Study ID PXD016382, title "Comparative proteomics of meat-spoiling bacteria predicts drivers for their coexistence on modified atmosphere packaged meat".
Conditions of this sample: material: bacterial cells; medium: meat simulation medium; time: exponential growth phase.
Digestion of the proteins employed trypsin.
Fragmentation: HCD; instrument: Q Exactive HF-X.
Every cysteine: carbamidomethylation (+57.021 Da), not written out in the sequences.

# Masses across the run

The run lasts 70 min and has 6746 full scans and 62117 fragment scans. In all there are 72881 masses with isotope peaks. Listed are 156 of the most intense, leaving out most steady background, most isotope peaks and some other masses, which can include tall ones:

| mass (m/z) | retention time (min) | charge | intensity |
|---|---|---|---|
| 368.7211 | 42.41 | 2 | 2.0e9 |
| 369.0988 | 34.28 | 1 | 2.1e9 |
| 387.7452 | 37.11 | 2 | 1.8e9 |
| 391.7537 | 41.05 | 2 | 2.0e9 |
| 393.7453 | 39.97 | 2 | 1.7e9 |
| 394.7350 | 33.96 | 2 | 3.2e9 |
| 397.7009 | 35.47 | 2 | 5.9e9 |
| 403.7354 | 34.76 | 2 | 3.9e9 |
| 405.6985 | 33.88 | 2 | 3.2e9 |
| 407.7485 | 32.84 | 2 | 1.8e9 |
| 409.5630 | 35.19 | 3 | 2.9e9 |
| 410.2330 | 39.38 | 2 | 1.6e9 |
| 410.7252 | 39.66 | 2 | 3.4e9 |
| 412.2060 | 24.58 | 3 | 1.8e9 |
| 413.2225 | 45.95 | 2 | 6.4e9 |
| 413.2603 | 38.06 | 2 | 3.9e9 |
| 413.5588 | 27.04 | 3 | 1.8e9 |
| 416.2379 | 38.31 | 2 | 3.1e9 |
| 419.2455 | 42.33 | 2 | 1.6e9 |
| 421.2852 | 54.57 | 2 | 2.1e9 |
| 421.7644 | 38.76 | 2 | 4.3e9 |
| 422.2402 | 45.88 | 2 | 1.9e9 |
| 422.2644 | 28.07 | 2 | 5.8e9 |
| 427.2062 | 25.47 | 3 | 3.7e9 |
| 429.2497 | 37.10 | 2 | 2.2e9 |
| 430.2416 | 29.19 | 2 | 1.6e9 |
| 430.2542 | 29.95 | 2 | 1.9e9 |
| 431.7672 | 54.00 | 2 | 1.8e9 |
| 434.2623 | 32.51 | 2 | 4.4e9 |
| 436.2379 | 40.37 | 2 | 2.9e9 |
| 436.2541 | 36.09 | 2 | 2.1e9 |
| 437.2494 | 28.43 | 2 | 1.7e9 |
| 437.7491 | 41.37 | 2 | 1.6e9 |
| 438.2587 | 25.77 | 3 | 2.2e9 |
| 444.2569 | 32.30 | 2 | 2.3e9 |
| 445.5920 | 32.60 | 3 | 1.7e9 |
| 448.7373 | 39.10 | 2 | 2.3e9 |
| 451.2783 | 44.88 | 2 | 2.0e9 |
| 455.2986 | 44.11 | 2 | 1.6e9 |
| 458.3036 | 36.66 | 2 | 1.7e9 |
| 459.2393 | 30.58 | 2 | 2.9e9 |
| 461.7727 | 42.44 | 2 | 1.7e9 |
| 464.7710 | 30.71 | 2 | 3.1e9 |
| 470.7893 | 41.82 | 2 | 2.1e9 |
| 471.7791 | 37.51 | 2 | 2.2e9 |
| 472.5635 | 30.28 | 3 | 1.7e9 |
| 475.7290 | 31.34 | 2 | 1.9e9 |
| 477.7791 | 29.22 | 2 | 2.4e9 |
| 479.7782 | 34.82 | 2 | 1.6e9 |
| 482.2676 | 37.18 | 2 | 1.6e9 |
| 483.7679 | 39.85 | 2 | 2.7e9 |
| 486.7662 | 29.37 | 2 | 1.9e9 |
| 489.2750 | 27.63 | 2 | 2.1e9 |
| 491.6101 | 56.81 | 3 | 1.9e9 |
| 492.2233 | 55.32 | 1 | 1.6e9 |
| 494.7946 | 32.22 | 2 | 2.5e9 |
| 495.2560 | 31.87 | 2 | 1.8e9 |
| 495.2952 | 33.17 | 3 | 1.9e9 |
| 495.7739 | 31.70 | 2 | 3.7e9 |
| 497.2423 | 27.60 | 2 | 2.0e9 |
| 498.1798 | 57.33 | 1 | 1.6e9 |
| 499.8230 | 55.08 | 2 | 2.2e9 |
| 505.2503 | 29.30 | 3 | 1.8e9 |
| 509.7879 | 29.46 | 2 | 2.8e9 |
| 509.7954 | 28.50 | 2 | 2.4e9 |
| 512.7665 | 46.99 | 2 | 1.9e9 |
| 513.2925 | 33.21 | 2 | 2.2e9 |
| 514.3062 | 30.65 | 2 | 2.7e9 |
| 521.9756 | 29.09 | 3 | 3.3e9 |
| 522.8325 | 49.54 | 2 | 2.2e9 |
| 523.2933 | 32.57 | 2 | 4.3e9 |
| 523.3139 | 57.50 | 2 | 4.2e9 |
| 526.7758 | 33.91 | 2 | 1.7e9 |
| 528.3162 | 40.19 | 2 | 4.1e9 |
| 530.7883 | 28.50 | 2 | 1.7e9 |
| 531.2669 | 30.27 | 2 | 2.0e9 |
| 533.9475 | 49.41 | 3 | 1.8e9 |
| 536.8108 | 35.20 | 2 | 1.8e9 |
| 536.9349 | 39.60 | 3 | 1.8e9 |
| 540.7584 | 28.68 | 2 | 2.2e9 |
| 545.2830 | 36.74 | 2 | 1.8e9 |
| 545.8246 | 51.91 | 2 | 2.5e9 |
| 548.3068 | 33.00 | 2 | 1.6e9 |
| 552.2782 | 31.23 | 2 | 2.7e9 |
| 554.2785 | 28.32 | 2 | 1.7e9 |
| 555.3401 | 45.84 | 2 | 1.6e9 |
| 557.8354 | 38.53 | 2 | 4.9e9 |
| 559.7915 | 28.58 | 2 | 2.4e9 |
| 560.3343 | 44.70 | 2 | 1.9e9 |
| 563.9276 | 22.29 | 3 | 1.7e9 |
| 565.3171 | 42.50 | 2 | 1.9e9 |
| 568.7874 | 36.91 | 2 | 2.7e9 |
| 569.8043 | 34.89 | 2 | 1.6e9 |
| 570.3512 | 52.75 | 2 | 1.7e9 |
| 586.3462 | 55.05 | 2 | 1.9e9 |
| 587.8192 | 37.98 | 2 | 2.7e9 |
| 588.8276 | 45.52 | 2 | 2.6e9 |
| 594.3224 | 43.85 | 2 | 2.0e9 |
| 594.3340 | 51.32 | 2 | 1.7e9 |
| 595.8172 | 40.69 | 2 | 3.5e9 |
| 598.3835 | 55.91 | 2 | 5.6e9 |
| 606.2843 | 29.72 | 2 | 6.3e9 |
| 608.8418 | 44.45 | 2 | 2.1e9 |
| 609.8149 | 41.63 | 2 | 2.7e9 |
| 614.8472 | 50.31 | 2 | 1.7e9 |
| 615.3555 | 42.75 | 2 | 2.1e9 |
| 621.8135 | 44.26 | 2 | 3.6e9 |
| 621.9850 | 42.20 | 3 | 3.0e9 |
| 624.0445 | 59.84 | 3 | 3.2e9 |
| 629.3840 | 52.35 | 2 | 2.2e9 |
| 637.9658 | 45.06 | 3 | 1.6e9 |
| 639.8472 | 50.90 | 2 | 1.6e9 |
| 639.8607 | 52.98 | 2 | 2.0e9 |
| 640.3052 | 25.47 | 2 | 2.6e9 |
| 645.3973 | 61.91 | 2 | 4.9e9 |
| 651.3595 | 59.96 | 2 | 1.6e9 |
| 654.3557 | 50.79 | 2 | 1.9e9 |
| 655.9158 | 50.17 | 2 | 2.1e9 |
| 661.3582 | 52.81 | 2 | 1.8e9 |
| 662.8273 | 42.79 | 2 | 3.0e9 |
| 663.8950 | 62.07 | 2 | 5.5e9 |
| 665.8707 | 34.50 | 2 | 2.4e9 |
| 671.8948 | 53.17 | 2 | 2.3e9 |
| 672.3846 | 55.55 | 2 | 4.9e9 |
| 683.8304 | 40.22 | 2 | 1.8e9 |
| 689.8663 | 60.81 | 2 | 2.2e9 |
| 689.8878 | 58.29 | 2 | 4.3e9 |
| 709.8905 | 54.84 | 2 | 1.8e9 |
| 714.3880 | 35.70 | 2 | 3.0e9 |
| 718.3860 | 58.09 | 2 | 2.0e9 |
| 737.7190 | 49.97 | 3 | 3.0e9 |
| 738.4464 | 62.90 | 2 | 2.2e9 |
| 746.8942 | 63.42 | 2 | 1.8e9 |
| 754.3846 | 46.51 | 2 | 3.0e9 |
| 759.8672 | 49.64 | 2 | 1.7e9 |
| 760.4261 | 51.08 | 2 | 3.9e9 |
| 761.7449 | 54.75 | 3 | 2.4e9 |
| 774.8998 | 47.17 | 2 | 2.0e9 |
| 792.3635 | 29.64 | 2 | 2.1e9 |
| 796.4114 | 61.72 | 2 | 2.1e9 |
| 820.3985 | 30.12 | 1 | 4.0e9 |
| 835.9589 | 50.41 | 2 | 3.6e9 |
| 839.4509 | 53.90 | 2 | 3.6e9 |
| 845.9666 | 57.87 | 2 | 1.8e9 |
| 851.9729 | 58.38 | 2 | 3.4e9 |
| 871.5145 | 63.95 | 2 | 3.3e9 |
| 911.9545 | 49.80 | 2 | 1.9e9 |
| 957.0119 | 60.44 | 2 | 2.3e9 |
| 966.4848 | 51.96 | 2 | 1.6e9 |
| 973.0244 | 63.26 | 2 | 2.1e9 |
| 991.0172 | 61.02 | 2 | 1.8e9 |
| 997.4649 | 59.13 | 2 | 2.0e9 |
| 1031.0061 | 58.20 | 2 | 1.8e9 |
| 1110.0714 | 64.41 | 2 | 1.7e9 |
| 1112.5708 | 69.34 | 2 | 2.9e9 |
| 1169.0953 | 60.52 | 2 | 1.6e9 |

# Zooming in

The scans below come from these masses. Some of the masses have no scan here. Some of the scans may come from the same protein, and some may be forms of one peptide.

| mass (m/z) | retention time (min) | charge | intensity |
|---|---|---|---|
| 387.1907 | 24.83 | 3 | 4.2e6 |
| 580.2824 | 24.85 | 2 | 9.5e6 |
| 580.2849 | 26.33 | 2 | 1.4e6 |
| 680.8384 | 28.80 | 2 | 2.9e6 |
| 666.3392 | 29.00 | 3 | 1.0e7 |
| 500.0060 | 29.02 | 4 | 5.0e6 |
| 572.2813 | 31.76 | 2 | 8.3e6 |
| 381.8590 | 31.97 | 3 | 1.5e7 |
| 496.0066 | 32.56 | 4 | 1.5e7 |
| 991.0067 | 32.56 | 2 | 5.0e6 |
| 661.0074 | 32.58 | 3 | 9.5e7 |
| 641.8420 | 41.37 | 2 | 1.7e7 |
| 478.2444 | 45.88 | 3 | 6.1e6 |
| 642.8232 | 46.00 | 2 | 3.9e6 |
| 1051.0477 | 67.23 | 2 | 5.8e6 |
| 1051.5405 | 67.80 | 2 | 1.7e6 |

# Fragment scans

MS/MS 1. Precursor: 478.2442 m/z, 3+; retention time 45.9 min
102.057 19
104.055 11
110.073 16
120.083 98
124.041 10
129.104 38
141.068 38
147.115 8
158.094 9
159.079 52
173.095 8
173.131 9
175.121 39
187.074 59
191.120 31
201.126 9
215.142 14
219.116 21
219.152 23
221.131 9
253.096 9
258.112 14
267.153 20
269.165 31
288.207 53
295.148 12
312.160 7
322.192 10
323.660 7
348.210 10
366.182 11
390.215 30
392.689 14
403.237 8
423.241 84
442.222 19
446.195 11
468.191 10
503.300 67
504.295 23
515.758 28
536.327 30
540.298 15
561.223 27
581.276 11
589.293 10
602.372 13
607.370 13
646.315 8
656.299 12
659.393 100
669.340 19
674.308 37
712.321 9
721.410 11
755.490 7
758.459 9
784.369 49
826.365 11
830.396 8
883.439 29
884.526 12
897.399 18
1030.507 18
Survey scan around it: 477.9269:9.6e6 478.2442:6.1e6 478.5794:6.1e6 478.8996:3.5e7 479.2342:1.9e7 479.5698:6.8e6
Likeliest peptide: SQDHLMNAITFR - near certain, 99%
Peak assignments: 104.055 (imm(M)) | 110.073 (imm(H)) | 120.083 (imm(F)) | 158.094 (y1-NH3) | 175.121 (y1) | 322.192 (y2) | 366.182 (int DHL) | 423.241 (y3) | 468.191 (b4) | 536.327 (y4) | 581.276 (b5) | 607.370 (y5) | 712.321 (b6) | 721.410 (y6) | 826.365 (b7) | 897.399 (b8)

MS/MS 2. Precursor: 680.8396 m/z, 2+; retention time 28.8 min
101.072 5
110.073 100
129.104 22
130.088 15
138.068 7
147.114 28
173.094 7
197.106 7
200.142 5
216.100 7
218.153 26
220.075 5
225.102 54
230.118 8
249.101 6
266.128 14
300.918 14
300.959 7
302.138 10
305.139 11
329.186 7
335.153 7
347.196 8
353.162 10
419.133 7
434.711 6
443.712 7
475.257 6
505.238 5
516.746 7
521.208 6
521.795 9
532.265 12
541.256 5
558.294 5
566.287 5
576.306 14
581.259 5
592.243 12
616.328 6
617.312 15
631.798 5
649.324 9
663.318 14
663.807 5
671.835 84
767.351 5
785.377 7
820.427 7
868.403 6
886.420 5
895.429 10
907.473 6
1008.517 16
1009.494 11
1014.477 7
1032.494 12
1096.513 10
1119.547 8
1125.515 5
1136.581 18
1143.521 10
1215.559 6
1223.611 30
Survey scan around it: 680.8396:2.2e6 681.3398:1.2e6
Likeliest peptide: HSQTSMLTQEAK - near certain, 99%
Peak assignments: 101.072 (imm(Q)) | 110.073 (imm(H)) | 129.104 (y1-H2O) | 130.088 (y1-NH3) | 147.114 (y1) | 197.106 (a2) | 200.142 (y2-H2O) | 216.100 (int SQ) | 218.153 (y2) | 225.102 (b2) | 230.118 (int QT) | 329.186 (y3-H2O) | 335.153 (b3-H2O) | 347.196 (y3) | 353.162 (b3) | 434.711 (b8-H2O++) | 443.712 (b8++) | 475.257 (y4) | 558.294 (y5-H2O) | 576.306 (y5) | 671.835 (precursor-H2O++) | 767.351 (b7-H2O) | 785.377 (b7) | 820.427 (y7) | 868.403 (b8-H2O) | 886.420 (b8) | 907.473 (y8) | 1008.517 (y9) | 1014.477 (b9) | 1119.547 (y10-NH3) | 1125.515 (b10-H2O) | 1136.581 (y10) | 1143.521 (b10) | 1223.611 (y11)

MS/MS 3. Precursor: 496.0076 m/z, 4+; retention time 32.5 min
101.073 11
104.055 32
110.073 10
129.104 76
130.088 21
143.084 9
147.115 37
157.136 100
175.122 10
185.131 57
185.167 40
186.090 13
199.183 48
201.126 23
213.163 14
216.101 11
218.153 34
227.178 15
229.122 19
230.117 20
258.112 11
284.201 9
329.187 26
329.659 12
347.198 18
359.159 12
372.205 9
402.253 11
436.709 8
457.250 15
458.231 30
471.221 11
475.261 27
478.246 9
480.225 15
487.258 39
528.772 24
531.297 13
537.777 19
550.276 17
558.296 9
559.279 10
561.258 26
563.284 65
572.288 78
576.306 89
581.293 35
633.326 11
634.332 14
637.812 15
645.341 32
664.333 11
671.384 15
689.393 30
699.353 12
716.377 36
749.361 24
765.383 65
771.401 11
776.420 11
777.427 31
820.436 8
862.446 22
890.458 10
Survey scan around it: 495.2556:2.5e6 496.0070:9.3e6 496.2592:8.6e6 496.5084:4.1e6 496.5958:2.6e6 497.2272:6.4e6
Against scan 2, the neutral mass is about 620.34 Da heavier. Recurring here: scan 2's y1, y2, y3, y4, y5 and y7.
Likeliest peptide: ALVEAHHSQTSMLTQEAK - near certain, 99%
Peak assignments: 101.073 (imm(Q)) | 104.055 (imm(M)) | 110.073 (imm(H)) | 129.104 (y1-H2O) | 130.088 (y1-NH3) | 147.115 (y1) | 157.136 (a2) | 185.131 (b2) | 185.167 (int LV-CO) | 201.126 (y2-NH3) | 213.163 (int LV) | 216.101 (int SQ) | 218.153 (y2) | 229.122 (int VE) | 230.117 (int QT) | 258.112 (int QE) | 284.201 (b3) | 329.187 (y3-H2O) | 347.198 (y3) | 359.159 (int TQE) | 457.250 (y4-H2O) | 458.231 (y4-NH3) | 475.261 (y4) | 478.246 (b9-H2O++) | 487.258 (b9++) | 528.772 (b10-H2O++) | 537.777 (b10++) | 558.296 (y5-H2O) | 559.279 (y5-NH3) | 572.288 (b11-H2O++) | 576.306 (y5) | 581.293 (b11++) | 637.812 (b12-H2O++) | 671.384 (y6-H2O) | 689.393 (y6) | 820.436 (y7)
Another precursor seems to contribute: SDKETPLANENIR, charge 3, m/z 496.26; its peaks: 175.122 (y1) | 402.253 (y3) | 531.297 (y4) | 561.258 (b5) | 645.341 (y5) | 716.377 (y6) | 771.401 (b7)

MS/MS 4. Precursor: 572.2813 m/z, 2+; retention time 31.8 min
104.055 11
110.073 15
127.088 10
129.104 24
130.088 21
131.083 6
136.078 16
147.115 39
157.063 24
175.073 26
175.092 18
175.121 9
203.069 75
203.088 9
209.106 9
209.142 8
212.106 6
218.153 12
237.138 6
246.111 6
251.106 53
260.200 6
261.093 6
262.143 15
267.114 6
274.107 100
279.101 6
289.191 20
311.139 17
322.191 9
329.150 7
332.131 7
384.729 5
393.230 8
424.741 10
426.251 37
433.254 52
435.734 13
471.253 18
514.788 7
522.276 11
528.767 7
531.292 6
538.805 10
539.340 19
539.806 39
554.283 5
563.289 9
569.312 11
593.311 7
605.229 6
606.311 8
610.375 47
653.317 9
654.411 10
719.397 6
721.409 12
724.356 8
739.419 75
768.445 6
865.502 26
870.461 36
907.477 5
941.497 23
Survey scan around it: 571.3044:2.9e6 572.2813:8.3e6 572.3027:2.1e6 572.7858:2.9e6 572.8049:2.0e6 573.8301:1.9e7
Likeliest peptide: SDAMEAIHAAK - very likely, 90%
Peak assignments: 104.055 (imm(M)) | 110.073 (imm(H)) | 129.104 (y1-H2O) | 130.088 (y1-NH3) | 147.115 (y1) | 175.073 (a2) | 175.092 (int AM-CO) | 203.069 (b2) | 203.088 (int AM) | 209.106 (int HA) | 218.153 (y2) | 246.111 (a3) | 261.093 (int ME) | 274.107 (b3) | 289.191 (y3) | 322.191 (int AIH) | 332.131 (int AME) | 393.230 (int AIHA) | 426.251 (y4) | 435.734 (y8++) | 471.253 (y9++) | 528.767 (y10++) | 539.340 (y5) | 605.229 (b6) | 610.375 (y6) | 721.409 (y7-H2O) | 739.419 (y7) | 870.461 (y8) | 941.497 (y9)

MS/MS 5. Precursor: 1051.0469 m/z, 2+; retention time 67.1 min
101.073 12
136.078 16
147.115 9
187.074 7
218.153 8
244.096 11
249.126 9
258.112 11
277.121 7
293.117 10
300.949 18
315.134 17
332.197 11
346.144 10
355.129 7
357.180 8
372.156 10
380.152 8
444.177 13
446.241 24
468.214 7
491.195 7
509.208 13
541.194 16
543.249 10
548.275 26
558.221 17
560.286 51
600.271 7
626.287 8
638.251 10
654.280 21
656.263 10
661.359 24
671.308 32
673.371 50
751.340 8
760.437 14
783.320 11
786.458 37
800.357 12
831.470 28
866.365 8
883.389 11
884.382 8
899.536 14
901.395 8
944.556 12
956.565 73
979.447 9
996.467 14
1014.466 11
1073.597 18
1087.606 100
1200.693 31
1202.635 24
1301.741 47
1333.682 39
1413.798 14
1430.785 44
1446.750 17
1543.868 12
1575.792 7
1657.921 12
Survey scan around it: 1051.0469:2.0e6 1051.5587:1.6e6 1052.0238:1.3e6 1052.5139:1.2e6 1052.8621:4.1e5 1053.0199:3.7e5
Likeliest peptide: ADQENLETIMGLIINGGNAK - near certain, 99%
Peak assignments: 101.073 (imm(Q)) | 147.115 (y1) | 187.074 (b2) | 218.153 (y2) | 244.096 (int DQ) | 258.112 (int QE) | 315.134 (b3) | 332.197 (y3) | 357.180 (int ENL) | 372.156 (int QEN) | 444.177 (b4) | 446.241 (y5) | 541.194 (b5-NH3) | 558.221 (b5) | 560.286 (y6) | 654.280 (b6-NH3) | 671.308 (b6) | 673.371 (y7) | 783.320 (b7-NH3) | 786.458 (y8) | 800.357 (b7) | 883.389 (b8-H2O) | 884.382 (b8-NH3) | 899.536 (y9) | 901.395 (b8) | 956.565 (y10) | 996.467 (b9-H2O) | 1087.606 (y11) | 1200.693 (y12) | 1301.741 (y13) | 1430.785 (y14) | 1543.868 (y15) | 1657.921 (y16)
Another precursor seems to contribute: EFSYEIMEEIAVLSENAK, charge 2, m/z 1051.52; its peaks: 277.121 (b2) | 548.275 (y5) | 656.263 (b5) | 661.359 (y6) | 831.470 (y8) | 944.556 (y9) | 1073.597 (y10) | 1202.635 (y11) | 1333.682 (y12)

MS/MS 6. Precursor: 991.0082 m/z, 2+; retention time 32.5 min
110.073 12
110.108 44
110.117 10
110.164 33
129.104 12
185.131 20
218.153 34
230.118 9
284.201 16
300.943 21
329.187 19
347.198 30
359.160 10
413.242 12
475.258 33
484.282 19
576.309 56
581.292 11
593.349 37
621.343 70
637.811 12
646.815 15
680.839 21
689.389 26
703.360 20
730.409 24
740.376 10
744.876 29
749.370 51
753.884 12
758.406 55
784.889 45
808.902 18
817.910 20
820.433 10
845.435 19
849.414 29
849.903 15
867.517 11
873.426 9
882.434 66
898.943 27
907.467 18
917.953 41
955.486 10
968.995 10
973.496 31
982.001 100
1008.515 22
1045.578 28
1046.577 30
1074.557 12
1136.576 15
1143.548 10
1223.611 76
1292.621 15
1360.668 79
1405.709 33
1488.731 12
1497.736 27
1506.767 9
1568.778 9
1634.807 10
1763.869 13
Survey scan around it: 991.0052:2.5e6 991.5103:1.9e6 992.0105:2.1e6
Same neutral mass as scan 3, at another charge and at about the same time. Recurring here: that scan's b3, b11++, y2, y3, y4, y5, y6 and y7.
Likeliest peptide: ALVEAHHSQTSMLTQEAK - near certain, 99%
Peak assignments: 110.073 (imm(H)) | 129.104 (y1-H2O) | 185.131 (b2) | 218.153 (y2) | 230.118 (int QT) | 284.201 (b3) | 329.187 (y3-H2O) | 347.198 (y3) | 359.160 (int TQE) | 413.242 (b4) | 475.258 (y4) | 484.282 (b5) | 576.309 (y5) | 581.292 (b11++) | 593.349 (a6) | 621.343 (b6) | 637.811 (b12-H2O++) | 646.815 (b12++) | 680.839 (y12++) | 689.389 (y6) | 703.360 (b13++) | 730.409 (a7) | 744.876 (b14-H2O++) | 749.370 (y13++) | 753.884 (b14++) | 758.406 (b7) | 784.889 (y14++) | 808.902 (b15-H2O++) | 817.910 (b15++) | 820.433 (y7) | 845.435 (b8) | 849.414 (y15++) | 873.426 (b16-H2O++) | 882.434 (b16++) | 898.943 (y16++) | 907.467 (y8) | 917.953 (b17++) | 955.486 (y17++) | 973.496 (b9) | 982.001 (precursor-H2O++) | 1008.515 (y9) | 1074.557 (b10) | 1136.576 (y10) | 1223.611 (y11) | 1292.621 (b12) | 1360.668 (y12) | 1405.709 (b13) | 1488.731 (b14-H2O) | 1497.736 (y13) | 1506.767 (b14) | 1568.778 (y14) | 1634.807 (b15) | 1763.869 (b16)

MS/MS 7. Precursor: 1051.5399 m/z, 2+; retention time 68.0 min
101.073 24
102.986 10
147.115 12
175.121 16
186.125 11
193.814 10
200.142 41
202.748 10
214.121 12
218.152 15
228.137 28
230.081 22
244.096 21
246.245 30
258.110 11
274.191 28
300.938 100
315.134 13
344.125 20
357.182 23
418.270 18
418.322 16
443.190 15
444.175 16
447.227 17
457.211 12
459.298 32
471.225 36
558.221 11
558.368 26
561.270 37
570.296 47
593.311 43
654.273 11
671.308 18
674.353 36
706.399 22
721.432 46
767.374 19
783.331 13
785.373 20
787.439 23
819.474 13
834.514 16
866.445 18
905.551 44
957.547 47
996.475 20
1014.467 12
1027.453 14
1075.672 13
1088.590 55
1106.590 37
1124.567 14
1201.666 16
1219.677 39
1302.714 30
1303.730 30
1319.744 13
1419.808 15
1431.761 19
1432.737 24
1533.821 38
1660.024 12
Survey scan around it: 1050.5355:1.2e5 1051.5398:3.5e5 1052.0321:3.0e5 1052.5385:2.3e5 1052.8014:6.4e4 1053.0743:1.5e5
Against scan 5, this peptide measures about 0.99 Da heavier. The peaks in common include scan 5's b3, b4, b5, b6, y1 and y2. Shifted by that mass: that scan's y5 to 447.227, y6 to 561.270, y7 to 674.353, y8 to 787.439, y10 to 957.547.
Likeliest peptide: ADQENLETIMGLIINGGN[+0.9840]AK - very likely, 90%; or ADQENLETIMGLIIN[+0.9840]GGNAK - long shot, 5%
Same sequence; the site is what is uncertain.
Peak assignments under the best match: 101.073 (imm(Q)) | 147.115 (y1) | 200.142 (y2-H2O) | 218.152 (y2) | 230.081 (int GGN[+0.9840]) | 244.096 (int GN[+0.9840]A) | 315.134 (b3) | 344.125 (int NGGN[+0.9840]) | 357.182 (int ENL) | 444.175 (b4) | 447.227 (y5) | 558.221 (b5) | 561.270 (y6) | 654.273 (b6-NH3) | 671.308 (b6) | 674.353 (y7) | 783.331 (b7-NH3) | 787.439 (y8) | 957.547 (y10) | 996.475 (b9-H2O) | 1088.590 (y11) | 1201.666 (y12) | 1302.714 (y13) | 1431.761 (y14)

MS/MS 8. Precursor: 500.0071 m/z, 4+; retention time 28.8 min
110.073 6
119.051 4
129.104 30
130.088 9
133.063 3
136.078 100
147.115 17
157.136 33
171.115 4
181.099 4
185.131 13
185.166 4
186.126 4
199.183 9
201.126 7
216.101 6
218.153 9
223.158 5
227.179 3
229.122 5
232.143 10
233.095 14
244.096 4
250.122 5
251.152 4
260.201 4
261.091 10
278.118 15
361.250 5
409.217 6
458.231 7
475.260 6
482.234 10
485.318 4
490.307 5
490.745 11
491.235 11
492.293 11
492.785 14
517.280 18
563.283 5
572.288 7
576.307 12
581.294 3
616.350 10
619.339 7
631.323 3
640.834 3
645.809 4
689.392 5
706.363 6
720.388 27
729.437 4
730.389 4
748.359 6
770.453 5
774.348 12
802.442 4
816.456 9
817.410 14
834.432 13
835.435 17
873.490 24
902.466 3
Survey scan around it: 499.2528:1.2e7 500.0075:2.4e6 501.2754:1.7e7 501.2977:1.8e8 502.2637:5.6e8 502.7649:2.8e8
Against scan 6, the neutral mass is about 16.00 Da heavier. Recurring here: that scan's b2, b11++, y2, y4, y5 and y6.
Likeliest peptide: ALVEAHHSQTSM[+15.9949]LTQEAK - very likely, 90%
Peak assignments: 110.073 (imm(H)) | 129.104 (y1-H2O) | 130.088 (y1-NH3) | 147.115 (y1) | 157.136 (a2) | 185.131 (b2) | 201.126 (y2-NH3) | 218.153 (y2) | 458.231 (y4-NH3) | 475.260 (y4) | 572.288 (b11-H2O++) | 576.307 (y5) | 581.294 (b11++) | 645.809 (b12-H2O++) | 689.392 (y6) | 748.359 (y13-H2O++)

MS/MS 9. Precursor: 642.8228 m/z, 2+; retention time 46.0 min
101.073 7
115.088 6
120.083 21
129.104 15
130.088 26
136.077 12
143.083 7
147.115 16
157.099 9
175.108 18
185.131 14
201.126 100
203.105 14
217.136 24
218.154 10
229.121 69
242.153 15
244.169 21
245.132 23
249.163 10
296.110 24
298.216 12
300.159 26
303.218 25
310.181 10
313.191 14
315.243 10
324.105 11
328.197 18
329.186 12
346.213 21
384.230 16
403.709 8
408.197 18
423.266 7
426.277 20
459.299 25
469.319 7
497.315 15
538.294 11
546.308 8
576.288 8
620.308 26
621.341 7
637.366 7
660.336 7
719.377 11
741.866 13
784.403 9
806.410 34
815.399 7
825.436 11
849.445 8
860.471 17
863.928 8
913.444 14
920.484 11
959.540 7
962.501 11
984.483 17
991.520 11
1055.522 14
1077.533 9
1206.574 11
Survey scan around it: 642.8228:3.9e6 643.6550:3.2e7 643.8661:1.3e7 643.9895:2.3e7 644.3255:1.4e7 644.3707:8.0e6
Likeliest peptide: DLAAEM[+15.9949]VDLYK as its M+1 isotope - near certain, 99%
Peak assignments: 129.104 (y1-H2O) | 130.088 (y1-NH3) | 136.077 (imm(Y)) | 147.115 (y1) | 201.126 (a2) | 229.121 (b2) | 300.159 (b3) | 310.181 (y2) | 423.266 (y3) | 538.294 (y4) | 576.288 (y10-NH3++) | 637.366 (y5) | 784.403 (y6) | 849.445 (y7-CH4SO) | 913.444 (y7) | 920.484 (y8-CH4SO) | 984.483 (y8) | 991.520 (y9-CH4SO) | 1055.522 (y9)

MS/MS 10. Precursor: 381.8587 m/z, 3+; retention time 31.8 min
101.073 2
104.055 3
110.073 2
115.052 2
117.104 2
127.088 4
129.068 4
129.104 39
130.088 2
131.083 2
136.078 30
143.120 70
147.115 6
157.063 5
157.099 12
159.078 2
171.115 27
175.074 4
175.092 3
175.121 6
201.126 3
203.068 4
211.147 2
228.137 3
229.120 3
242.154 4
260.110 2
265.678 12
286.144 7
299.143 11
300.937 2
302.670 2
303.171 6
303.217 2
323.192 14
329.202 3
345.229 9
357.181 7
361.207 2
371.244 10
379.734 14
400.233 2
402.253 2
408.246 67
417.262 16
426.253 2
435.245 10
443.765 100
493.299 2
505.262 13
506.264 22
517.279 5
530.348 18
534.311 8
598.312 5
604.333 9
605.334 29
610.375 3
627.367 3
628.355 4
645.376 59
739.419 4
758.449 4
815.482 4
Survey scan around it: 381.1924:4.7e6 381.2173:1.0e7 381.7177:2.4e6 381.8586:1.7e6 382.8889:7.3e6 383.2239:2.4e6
Same neutral mass as scan 4, at another charge and at about the same time. Recurring here: that scan's b2, y1, y4, y6 and y7.
Likeliest peptide: SDAMEAIHAAK - very likely, 90%
Peak assignments: 104.055 (imm(M)) | 110.073 (imm(H)) | 129.104 (y1-H2O) | 130.088 (y1-NH3) | 147.115 (y1) | 175.074 (a2) | 201.126 (y2-NH3) | 203.068 (b2) | 361.207 (y7-H2O++) | 426.253 (y4) | 610.375 (y6) | 739.419 (y7)

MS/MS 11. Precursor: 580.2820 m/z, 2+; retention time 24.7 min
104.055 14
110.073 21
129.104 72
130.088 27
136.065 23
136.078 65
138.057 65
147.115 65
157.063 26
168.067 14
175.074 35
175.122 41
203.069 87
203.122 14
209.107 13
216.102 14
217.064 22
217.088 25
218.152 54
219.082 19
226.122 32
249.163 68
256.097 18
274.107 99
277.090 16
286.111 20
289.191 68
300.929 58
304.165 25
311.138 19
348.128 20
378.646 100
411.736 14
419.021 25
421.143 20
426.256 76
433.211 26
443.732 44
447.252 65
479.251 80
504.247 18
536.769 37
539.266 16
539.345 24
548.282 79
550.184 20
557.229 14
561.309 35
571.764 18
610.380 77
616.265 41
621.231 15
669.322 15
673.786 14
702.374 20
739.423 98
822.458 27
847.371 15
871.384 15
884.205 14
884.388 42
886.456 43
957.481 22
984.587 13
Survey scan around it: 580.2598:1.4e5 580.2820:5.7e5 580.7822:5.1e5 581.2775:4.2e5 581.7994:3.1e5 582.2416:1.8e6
Compared with scan 10, this peptide measures about 16.00 Da heavier. The peaks in common include that scan's b2, y1, y4, y6 and y7.
Likeliest peptide: SDAM[+15.9949]EAIHAAK - near certain, 99%
Peak assignments: 104.055 (imm(M)) | 110.073 (imm(H)) | 129.104 (y1-H2O) | 130.088 (y1-NH3) | 147.115 (y1) | 175.074 (a2) | 203.069 (b2) | 218.152 (y2) | 256.097 (b3-H2O) | 274.107 (b3) | 289.191 (y3) | 348.128 (int AM[+15.9949]E) | 421.143 (b4) | 426.256 (y4) | 443.732 (y8++) | 447.252 (y9-CH4SO++) | 479.251 (y9++) | 536.769 (y10++) | 548.282 (precursor-CH4SO++) | 550.184 (b5) | 557.229 (b6-CH4SO) | 571.764 (precursor-NH3++) | 610.380 (y6) | 621.231 (b6) | 739.423 (y7) | 822.458 (y8-CH4SO) | 886.456 (y8)

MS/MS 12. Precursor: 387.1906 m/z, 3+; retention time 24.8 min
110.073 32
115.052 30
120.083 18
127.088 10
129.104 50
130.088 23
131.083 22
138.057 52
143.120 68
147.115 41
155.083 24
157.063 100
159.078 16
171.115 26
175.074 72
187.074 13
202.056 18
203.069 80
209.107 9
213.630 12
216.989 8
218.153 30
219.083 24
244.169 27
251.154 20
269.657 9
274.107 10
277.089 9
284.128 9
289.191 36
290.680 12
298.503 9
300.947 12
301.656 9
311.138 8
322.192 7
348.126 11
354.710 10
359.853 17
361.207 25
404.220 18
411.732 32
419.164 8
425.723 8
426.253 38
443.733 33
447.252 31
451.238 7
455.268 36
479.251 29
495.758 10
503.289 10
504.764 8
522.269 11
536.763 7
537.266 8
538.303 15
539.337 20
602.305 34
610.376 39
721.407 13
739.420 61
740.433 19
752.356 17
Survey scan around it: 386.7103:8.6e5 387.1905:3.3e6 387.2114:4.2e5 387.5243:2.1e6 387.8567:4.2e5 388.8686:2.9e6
Same neutral mass as scan 11, in a different charge state and at about the same time. Recurring here: that scan's y2, y3, y4, y6, y7, y8++, y9++ and y10++.
Likeliest peptide: SDAM[+15.9949]EAIHAAK - near certain, 99%
Peak assignments: 110.073 (imm(H)) | 129.104 (y1-H2O) | 130.088 (y1-NH3) | 147.115 (y1) | 175.074 (a2) | 203.069 (b2) | 213.630 (y4++) | 218.153 (y2) | 274.107 (b3) | 289.191 (y3) | 322.192 (int AIH) | 348.126 (int AM[+15.9949]E) | 361.207 (y7-H2O++) | 411.732 (y8-CH4SO++) | 419.164 (int AM[+15.9949]EA) | 426.253 (y4) | 443.733 (y8++) | 447.252 (y9-CH4SO++) | 451.238 (int EAIH) | 479.251 (y9++) | 504.764 (y10-CH4SO++) | 536.763 (y10++) | 537.266 (y10++ M+1) | 539.337 (y5) | 610.376 (y6) | 721.407 (y7-H2O) | 739.420 (y7)

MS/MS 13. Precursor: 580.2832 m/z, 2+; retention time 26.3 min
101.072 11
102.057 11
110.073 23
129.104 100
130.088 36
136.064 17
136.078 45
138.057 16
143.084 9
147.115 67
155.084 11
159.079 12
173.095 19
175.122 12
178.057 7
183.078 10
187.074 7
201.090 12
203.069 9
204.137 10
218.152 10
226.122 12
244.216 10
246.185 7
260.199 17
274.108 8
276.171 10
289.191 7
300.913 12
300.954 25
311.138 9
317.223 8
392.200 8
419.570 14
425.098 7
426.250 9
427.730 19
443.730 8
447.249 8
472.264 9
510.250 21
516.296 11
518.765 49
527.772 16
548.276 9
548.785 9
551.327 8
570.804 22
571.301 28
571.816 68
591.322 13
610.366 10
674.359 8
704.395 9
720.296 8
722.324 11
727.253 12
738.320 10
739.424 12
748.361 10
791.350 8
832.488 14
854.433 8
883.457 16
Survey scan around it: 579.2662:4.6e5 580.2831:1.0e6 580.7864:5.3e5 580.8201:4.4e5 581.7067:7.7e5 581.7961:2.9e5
The same neutral mass as scan 12, in a different charge state. The peaks in common include that scan's b3, y1, y2, y3, y4, y6, y7 and y8++.
Likeliest peptide: SDAM[+15.9949]EAIHAAK - near certain, 99%
Peak assignments: 102.057 (imm(E)) | 110.073 (imm(H)) | 129.104 (y1-H2O) | 130.088 (y1-NH3) | 147.115 (y1) | 203.069 (b2) | 218.152 (y2) | 274.108 (b3) | 289.191 (y3) | 426.250 (y4) | 443.730 (y8++) | 610.366 (y6) | 739.424 (y7)

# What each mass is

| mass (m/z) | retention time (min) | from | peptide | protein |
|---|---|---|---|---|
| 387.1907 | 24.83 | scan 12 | SDAM[+15.9949]EAIHAAK | PTS lactose/cellobiose transporter subunit IIA (A0A4R9CKQ2) |
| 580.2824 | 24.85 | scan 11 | SDAM[+15.9949]EAIHAAK | PTS lactose/cellobiose transporter subunit IIA (A0A4R9CKQ2) |
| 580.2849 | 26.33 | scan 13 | SDAM[+15.9949]EAIHAAK | PTS lactose/cellobiose transporter subunit IIA (A0A4R9CKQ2) |
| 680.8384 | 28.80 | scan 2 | HSQTSMLTQEAK | PTS lactose/cellobiose transporter subunit IIA (A0A4R9CKQ2) |
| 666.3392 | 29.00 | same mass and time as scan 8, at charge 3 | ALVEAHHSQTSM[+15.9949]LTQEAK | PTS lactose/cellobiose transporter subunit IIA (A0A4R9CKQ2) |
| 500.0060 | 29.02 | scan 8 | ALVEAHHSQTSM[+15.9949]LTQEAK | PTS lactose/cellobiose transporter subunit IIA (A0A4R9CKQ2) |
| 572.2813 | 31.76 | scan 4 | SDAMEAIHAAK | PTS lactose/cellobiose transporter subunit IIA (A0A4R9CKQ2) |
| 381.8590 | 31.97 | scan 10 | SDAMEAIHAAK | PTS lactose/cellobiose transporter subunit IIA (A0A4R9CKQ2) |
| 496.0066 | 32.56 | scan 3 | ALVEAHHSQTSMLTQEAK | PTS lactose/cellobiose transporter subunit IIA (A0A4R9CKQ2) |
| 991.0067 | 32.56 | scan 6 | ALVEAHHSQTSMLTQEAK | PTS lactose/cellobiose transporter subunit IIA (A0A4R9CKQ2) |
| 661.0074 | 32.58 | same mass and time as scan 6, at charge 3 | ALVEAHHSQTSMLTQEAK | PTS lactose/cellobiose transporter subunit IIA (A0A4R9CKQ2) |
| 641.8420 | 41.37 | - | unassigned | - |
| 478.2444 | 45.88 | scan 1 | SQDHLMNAITFR | PTS lactose/cellobiose transporter subunit IIA (A0A4R9CKQ2) |
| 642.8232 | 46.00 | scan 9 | DLAAEM[+15.9949]VDLYK as its M+1 isotope | PTS lactose/cellobiose transporter subunit IIA (A0A4R9CKQ2) |
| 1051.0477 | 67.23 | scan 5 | ADQENLETIMGLIINGGNAK | PTS lactose/cellobiose transporter subunit IIA (A0A4R9CKQ2) |
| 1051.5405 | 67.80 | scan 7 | ADQENLETIMGLIINGGN[+0.9840]AK (site uncertain) | PTS lactose/cellobiose transporter subunit IIA (A0A4R9CKQ2) |

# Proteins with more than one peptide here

- Scans 1, 2, 3, 4, 5, 6, 7, 8, 9, 10, 11, 12 and 13: 6 peptides of PTS lactose/cellobiose transporter subunit IIA (CKN69_01830, A0A4R9CKQ2). These scans cover residues 2-32, 49-66 and 79-101 of its 109 residues.